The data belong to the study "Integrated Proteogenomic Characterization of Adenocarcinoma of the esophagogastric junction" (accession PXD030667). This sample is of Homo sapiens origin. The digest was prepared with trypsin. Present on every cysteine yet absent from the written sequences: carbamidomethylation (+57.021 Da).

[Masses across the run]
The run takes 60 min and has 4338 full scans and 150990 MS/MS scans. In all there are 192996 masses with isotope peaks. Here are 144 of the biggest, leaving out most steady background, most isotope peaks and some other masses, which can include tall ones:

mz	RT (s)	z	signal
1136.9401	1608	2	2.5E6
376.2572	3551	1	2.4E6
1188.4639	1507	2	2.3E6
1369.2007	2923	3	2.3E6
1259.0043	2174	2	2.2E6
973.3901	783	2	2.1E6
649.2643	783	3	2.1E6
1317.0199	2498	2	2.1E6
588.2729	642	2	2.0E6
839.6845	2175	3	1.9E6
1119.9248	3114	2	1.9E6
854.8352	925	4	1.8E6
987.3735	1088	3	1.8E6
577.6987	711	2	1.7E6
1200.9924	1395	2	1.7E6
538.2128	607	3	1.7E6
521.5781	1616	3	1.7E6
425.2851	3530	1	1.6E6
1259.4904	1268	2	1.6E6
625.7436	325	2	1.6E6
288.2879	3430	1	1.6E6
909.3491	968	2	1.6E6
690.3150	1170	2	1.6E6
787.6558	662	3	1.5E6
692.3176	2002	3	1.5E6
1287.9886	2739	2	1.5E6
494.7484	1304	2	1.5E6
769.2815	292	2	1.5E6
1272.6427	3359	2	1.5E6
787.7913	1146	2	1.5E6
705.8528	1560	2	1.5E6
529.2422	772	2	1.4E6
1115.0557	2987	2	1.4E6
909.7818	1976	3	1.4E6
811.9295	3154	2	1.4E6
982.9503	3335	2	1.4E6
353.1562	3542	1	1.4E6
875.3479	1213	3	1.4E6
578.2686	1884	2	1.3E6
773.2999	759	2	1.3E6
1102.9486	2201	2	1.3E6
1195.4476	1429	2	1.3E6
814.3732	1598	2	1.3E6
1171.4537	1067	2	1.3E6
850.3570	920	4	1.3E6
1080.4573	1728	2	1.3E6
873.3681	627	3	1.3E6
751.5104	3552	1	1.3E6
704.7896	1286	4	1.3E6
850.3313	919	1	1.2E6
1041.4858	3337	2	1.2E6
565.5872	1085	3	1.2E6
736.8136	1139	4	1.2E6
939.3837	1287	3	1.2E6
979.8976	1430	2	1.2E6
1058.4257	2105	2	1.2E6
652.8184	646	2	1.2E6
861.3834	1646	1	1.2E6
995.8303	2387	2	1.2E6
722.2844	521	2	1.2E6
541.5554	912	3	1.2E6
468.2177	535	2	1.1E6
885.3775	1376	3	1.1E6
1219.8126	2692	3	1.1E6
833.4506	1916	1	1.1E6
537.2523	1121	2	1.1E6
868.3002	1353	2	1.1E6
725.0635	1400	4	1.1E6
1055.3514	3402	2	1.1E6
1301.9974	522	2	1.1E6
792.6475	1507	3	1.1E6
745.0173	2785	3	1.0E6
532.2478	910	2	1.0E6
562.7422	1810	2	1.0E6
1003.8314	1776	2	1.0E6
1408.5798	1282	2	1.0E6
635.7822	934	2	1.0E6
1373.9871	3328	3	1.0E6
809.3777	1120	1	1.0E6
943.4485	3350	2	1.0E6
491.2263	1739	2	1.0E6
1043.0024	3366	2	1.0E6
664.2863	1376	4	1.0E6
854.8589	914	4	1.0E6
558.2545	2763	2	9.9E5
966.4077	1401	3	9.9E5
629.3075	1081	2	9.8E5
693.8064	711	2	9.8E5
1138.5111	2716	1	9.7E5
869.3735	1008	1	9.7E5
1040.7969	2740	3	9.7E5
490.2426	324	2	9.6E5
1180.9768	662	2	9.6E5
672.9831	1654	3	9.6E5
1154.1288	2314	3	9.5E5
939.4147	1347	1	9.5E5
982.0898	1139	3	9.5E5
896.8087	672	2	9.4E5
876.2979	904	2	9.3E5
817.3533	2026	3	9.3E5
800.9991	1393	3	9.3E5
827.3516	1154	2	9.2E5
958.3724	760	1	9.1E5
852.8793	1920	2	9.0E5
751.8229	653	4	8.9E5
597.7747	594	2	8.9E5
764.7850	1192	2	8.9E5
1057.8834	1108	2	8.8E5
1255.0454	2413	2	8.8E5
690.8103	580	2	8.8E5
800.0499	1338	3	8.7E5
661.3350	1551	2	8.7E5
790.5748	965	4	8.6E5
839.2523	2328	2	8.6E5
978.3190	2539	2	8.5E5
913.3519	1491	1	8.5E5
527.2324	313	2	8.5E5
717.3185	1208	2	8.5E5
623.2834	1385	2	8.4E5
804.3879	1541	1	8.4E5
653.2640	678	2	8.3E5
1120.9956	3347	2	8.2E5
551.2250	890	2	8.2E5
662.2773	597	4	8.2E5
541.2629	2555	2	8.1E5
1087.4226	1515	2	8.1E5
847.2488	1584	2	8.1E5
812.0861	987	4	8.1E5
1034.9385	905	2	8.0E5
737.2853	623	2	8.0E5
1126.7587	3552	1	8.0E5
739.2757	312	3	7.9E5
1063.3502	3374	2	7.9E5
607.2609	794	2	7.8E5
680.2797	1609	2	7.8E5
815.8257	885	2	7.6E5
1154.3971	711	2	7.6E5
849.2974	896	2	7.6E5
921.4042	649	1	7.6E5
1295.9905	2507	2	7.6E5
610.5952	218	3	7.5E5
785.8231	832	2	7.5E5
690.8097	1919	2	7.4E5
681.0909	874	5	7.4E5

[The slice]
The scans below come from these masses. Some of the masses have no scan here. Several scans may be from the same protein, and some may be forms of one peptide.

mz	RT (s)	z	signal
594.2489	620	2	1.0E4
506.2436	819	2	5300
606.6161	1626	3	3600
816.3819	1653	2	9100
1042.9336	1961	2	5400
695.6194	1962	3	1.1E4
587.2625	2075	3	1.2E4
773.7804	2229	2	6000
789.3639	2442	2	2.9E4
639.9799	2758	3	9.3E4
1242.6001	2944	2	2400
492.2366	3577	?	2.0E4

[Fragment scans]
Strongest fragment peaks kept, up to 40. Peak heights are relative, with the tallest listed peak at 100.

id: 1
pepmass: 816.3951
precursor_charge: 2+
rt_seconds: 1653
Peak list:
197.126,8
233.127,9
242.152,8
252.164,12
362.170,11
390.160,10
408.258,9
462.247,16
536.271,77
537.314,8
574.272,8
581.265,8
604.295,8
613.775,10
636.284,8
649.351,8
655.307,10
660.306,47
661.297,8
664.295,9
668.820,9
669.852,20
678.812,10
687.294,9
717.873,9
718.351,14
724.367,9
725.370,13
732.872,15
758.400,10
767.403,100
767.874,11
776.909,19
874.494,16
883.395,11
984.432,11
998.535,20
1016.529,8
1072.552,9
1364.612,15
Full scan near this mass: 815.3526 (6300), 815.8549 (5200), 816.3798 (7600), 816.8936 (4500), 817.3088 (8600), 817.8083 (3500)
Labelled peaks: 536.271: y4 | 649.351: y5 | 874.494: y7 | 1364.612: y11 | 767.874: y13++ | 197.126: b2 | 462.247: b5 | 678.812: b12++ | 1072.552: y9-H3PO4 | 660.306: b7-H3PO4 | 998.535: b10-H3PO4 | 767.403: parent-H3PO4++ | 390.160: internal-PYE
Putative peptide: PVAGHES[Phospho]PKIPYEK (0.99)
Source protein: Protein transport protein Sec31A (SEC31A, O94979)

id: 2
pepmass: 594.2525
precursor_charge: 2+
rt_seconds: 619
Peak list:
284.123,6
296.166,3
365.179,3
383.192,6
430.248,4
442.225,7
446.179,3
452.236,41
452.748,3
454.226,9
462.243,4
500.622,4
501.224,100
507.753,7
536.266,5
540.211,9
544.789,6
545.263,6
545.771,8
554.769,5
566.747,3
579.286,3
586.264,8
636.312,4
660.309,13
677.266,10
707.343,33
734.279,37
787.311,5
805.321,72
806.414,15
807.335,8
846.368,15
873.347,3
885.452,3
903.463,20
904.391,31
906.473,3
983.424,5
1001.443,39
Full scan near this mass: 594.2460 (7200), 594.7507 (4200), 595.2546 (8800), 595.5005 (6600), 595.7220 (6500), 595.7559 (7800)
Labelled peaks: 540.211: y4 | 677.266: y5 | 734.279: y6 | 805.321: y7 | 904.391: y8 | 1001.443: y9 | 501.224: y9++ | 284.123: b3 | 383.192: b4 | 454.226: b5 | 442.225: y4-H3PO4 | 579.286: y5-H3PO4 | 636.312: y6-H3PO4 | 707.343: y7-H3PO4 | 787.311: y7-H2O | 806.414: y8-H3PO4 | 903.463: y9-H3PO4 | 983.424: y9-H2O | 452.236: y9-H3PO4++ | 365.179: b4-H2O | 846.368: b9-H3PO4 | 545.263: parent-H3PO4++ | 462.243: internal-PVAGH
Putative peptide: GEPVAGHES[Phospho]PK (0.99)
Source protein: Protein transport protein Sec31A (SEC31A, O94979)

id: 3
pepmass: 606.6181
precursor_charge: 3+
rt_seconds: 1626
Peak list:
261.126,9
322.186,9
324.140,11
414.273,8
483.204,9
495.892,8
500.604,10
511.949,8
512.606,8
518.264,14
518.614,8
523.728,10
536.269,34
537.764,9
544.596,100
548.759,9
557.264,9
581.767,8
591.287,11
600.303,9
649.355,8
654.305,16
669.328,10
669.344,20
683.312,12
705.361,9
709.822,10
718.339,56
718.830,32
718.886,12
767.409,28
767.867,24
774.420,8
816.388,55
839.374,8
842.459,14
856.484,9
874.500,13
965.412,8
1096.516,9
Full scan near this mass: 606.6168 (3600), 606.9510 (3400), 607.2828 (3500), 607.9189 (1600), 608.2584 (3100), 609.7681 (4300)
Compared with scan 1, this peptide measures about 186.06 Da heavier. The peaks in common include scan 1's y4, y5, y7 and y13++.
Labelled peaks: 536.269: y4 | 649.355: y5 | 874.500: y7 | 654.305: y10++ | 718.339: y12++ | 767.867: y13++ | 816.388: y14++ | 544.596: y14+++ | 518.264: y4-H2O | 856.484: y7-H2O | 669.344: y12-H3PO4++ | 709.822: y12-NH3++ | 718.886: y13-H3PO4++ | 767.409: y14-H3PO4++ | 591.287: internal-PVAGHE
Putative peptide: GEPVAGHES[Phospho]PKIPYEK (0.90)
Source protein: Protein transport protein Sec31A (SEC31A, O94979)

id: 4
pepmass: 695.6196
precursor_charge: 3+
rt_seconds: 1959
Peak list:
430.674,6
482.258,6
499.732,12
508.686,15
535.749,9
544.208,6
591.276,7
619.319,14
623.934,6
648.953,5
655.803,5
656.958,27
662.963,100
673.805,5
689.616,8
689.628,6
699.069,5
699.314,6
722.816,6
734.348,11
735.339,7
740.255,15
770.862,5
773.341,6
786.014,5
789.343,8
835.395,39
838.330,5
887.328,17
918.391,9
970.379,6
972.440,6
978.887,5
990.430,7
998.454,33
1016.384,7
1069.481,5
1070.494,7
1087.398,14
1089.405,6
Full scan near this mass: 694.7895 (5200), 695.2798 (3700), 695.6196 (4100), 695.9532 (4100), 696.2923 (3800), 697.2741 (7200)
Labelled peaks: 482.258: y4 | 619.319: y5 | 734.348: y6 | 835.395: y7 | 998.454: y8 | 499.732: y8++ | 1069.481: y9 | 773.341: y13++ | 740.255: b6 | 887.328: b7 | 1016.384: b8 | 508.686: b8++ | 1087.398: b9 | 544.208: b9++ | 789.343: b7-H3PO4 | 918.391: b8-H3PO4 | 662.963: parent-H3PO4+++ | 689.616: parent-H2O+++
Putative peptide: TDS[Phospho]REAFEAYTDHATYK (0.65) / T[Phospho]DSREAFEAYTDHATYK (0.30)
Same sequence; the site is what is uncertain.
Source protein: Plexin-B2 (PLXNB2, O15031)

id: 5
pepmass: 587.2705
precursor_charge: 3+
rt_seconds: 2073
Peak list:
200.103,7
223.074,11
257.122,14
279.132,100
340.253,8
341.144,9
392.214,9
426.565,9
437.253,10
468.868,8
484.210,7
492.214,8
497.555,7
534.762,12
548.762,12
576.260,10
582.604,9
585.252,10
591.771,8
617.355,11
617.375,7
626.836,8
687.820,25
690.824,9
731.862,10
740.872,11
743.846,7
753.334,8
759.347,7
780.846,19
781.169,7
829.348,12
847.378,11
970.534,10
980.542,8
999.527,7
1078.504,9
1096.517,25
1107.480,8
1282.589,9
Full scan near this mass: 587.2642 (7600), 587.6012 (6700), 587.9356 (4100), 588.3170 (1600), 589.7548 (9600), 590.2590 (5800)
Labelled peaks: 279.132: y2 | 392.214: y3 | 617.355: y5 | 1107.480: y9 | 687.820: y12++ | 780.846: y14++ | 200.103: b2 | 257.122: b3 | 731.862: y14-H3PO4++ | 740.872: b15-H3PO4++
Putative peptide: AQGEPVAGHES[Phospho]PKIPY (0.99)
Source protein: Protein transport protein Sec31A (SEC31A, O94979)

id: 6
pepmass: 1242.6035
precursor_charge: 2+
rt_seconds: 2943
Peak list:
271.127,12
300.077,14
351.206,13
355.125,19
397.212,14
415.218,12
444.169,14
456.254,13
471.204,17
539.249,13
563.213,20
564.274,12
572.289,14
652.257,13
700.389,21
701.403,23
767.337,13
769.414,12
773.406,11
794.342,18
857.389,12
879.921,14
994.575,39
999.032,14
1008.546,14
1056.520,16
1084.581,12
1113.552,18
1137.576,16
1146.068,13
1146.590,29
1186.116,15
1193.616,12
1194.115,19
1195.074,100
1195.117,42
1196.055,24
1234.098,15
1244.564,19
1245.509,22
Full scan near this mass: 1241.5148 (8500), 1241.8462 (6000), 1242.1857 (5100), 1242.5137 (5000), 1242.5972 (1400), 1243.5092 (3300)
Labelled peaks: no assignments
Putative peptide: no reliable match

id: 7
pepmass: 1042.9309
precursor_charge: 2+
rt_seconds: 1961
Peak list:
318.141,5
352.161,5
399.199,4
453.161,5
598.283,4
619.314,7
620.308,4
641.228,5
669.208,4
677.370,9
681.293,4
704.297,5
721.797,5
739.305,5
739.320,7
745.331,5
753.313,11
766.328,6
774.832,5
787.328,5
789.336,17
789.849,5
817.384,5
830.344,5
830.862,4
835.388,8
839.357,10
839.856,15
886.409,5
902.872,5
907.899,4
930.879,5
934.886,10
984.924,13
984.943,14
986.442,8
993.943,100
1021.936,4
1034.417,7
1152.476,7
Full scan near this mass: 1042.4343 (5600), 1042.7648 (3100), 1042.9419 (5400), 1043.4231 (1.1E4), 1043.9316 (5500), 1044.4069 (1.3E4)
Labelled peaks: 619.314: y5 | 835.388: y7 | 934.886: y15++ | 817.384: y7-H2O | 1152.476: b10-H3PO4 | 753.313: b13-H3PO4++ | 839.357: b15-H3PO4++ | 993.943: parent-H3PO4++ | 1034.417: parent-NH3++ | 839.856: b15-H3PO4++ isotope
Putative peptide: TDS[Phospho]REAFEAYTDHATYK (0.65) / T[Phospho]DSREAFEAYTDHATYK (0.20)
Same sequence; the site is what is uncertain.
Source protein: Plexin-B2 (PLXNB2, O15031)

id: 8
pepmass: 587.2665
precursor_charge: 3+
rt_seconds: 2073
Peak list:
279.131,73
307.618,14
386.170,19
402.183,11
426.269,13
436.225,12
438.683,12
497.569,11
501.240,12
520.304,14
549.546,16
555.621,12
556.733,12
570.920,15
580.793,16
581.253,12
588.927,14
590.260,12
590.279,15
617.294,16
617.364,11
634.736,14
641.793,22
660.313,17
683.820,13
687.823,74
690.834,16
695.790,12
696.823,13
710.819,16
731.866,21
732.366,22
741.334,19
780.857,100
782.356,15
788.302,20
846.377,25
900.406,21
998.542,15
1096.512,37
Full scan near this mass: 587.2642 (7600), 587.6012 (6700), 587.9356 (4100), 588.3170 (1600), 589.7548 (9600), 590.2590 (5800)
The same precursor as scan 5 and at about the same time. Recurring here: that scan's y2, y5, y12++ and y14++.
Labelled peaks: 279.131: y2 | 520.304: y4 | 617.364: y5 | 687.823: y12++ | 780.857: y14++ | 386.170: b4 | 741.334: b14++ | 581.253: y10-NH3++ | 731.866: y14-H3PO4++ | 732.366: y14-H3PO4++ isotope
Putative peptide: AQGEPVAGHES[Phospho]PKIPY (0.70)
Source protein: Protein transport protein Sec31A (SEC31A, O94979), if the peptide is right

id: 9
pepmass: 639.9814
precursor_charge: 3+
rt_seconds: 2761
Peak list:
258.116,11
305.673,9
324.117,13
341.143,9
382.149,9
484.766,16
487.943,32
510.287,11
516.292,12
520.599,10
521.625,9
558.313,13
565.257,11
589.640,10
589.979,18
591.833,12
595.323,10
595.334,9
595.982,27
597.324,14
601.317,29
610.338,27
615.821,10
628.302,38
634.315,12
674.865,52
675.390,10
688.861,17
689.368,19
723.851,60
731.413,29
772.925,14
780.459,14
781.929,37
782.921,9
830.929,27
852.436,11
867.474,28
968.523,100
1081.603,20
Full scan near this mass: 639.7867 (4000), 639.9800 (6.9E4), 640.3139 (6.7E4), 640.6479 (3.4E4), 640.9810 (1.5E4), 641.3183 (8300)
Labelled peaks: 610.338: y5 | 305.673: y5++ | 867.474: y8 | 968.523: y9 | 484.766: y9++ | 1081.603: y10 | 591.833: y11++ | 723.851: y13++ | 520.599: y14+++ | 830.929: y15++ | 674.865: y13-H3PO4++ | 731.413: y14-H3PO4++ | 781.929: y15-H3PO4++ | 341.143: b3-H2O | 852.436: b8-H3PO4 | 634.315: parent-NH3+++
Putative peptide: EQTLS[Phospho]PTITSGLHNIAR (0.98)
Source protein: Protein transport protein Sec31A (SEC31A, O94979)

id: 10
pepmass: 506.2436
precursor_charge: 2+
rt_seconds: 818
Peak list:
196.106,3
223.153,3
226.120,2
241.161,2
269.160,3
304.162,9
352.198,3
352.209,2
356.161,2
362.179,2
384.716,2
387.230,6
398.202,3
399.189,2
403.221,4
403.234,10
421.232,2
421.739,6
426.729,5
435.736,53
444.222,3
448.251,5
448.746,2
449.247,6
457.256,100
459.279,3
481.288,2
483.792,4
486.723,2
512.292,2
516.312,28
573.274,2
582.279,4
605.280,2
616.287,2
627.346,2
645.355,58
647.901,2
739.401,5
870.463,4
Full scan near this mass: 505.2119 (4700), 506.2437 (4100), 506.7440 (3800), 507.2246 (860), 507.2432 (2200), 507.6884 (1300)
Labelled peaks: 304.162: y2 | 403.234: y3 | 516.312: y4 | 645.355: y5 | 387.230: y6++ | 627.346: y5-H2O | 421.739: y7-H3PO4++ | 269.160: b3-H3PO4 | 398.202: b4-H3PO4 | 739.401: b7-H3PO4 | 457.256: parent-H3PO4++
Putative peptide: AS[Phospho]KELVER (0.99)
Source protein: Eukaryotic translation initiation factor 3 subunit B (EIF3B, P55884)

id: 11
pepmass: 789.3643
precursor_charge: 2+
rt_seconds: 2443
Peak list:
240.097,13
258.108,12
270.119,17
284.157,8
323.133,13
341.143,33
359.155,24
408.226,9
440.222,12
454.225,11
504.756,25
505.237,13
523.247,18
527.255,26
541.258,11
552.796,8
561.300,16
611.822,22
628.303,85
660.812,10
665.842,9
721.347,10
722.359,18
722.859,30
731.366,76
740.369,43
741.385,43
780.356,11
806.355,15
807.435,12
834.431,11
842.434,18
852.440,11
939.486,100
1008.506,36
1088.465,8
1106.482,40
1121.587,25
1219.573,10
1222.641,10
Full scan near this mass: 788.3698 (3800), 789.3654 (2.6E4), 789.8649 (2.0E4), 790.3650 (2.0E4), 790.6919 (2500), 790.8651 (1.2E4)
Against scan 9, this peptide measures about 340.21 Da lighter. Shifted by that mass, divided by the ion's charge: scan 9's y8 to 527.255 (y5 here), y9 to 628.303 (y6 here), y10 to 741.385 (y7 here), y15++ to 660.812 (y12++ here).
Labelled peaks: 270.119: y2 | 440.222: y4 | 527.255: y5 | 628.303: y6 | 741.385: y7 | 842.434: y8 | 939.486: y9 | 1106.482: y10 | 1219.573: y11 | 660.812: y12++ | 258.108: b2 | 359.155: b3 | 1008.506: y10-H3PO4 | 1088.465: y10-H2O | 504.756: y10-H3PO4++ | 1121.587: y11-H3PO4 | 561.300: y11-H3PO4++ | 1222.641: y12-H3PO4 | 611.822: y12-H3PO4++ | 240.097: b2-H2O | 341.143: b3-H2O | 454.225: b4-H2O | 541.258: b5-H3PO4 | 852.440: b8-H3PO4 | 740.369: parent-H3PO4++ | 780.356: parent-H2O++
Putative peptide: EQTLS[Phospho]PTITSGLHN (0.99)
Source protein: Protein transport protein Sec31A (SEC31A, O94979)

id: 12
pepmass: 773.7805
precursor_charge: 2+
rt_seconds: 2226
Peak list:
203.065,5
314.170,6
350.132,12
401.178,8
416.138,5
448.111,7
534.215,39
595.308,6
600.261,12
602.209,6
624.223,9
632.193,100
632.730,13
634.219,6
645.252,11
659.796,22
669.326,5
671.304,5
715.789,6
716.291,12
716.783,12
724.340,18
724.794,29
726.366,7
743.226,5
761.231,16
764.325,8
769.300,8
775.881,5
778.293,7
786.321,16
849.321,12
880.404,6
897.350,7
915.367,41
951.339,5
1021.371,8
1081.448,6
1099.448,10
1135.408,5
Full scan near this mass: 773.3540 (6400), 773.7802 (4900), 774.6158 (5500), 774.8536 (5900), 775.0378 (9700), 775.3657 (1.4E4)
Labelled peaks: 448.111: y3 | 632.193: y5 | 761.231: y6 | 314.170: b3 | 600.261: b6 | 671.304: b7 | 786.321: b8 | 915.367: b9 | 1099.448: b11 | 203.065: y2-H3PO4 | 350.132: y3-H3PO4 | 534.215: y5-H3PO4 | 743.226: y6-H2O | 778.293: y7-H3PO4 | 849.321: y8-H3PO4 | 1021.371: y10-H3PO4 | 1135.408: y11-H3PO4 | 769.300: b8-NH3 | 897.350: b9-H2O | 1081.448: b11-H2O | 724.794: parent-H3PO4++ | 416.138: internal-ENGD
Putative peptide: ALENGDADEPSFS[Phospho]D (0.98)
Source protein: Eukaryotic translation initiation factor 3 subunit B (EIF3B, P55884)

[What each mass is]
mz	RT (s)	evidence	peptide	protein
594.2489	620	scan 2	GEPVAGHES[Phospho]PK	SEC31A
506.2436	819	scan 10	AS[Phospho]KELVER	EIF3B
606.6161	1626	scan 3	GEPVAGHES[Phospho]PKIPYEK	SEC31A
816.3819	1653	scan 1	PVAGHES[Phospho]PKIPYEK	SEC31A
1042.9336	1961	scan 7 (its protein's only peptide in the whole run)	TDS[Phospho]REAFEAYTDHATYK (site uncertain)	PLXNB2 (rests on one peptide)
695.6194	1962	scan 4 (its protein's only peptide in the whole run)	TDS[Phospho]REAFEAYTDHATYK (site uncertain)	PLXNB2 (rests on one peptide)
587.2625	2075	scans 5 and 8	AQGEPVAGHES[Phospho]PKIPY	SEC31A
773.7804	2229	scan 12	ALENGDADEPSFS[Phospho]D	EIF3B
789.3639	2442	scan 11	EQTLS[Phospho]PTITSGLHN	SEC31A
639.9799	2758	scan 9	EQTLS[Phospho]PTITSGLHNIAR	SEC31A
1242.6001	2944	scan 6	unlabelled	-
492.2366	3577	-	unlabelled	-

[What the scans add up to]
- Scans 1, 2, 3, 5, 9 and 11: 6 peptides of Protein transport protein Sec31A (SEC31A, O94979). These scans cover residues 789-806 and 1159-1175 of its 1220 residues. Scan 8 may belong here too.
- Scans 10 and 12: 2 peptides of Eukaryotic translation initiation factor 3 subunit B (EIF3B, P55884). These scans cover residues 142-155 and 742-749 of its 814 residues.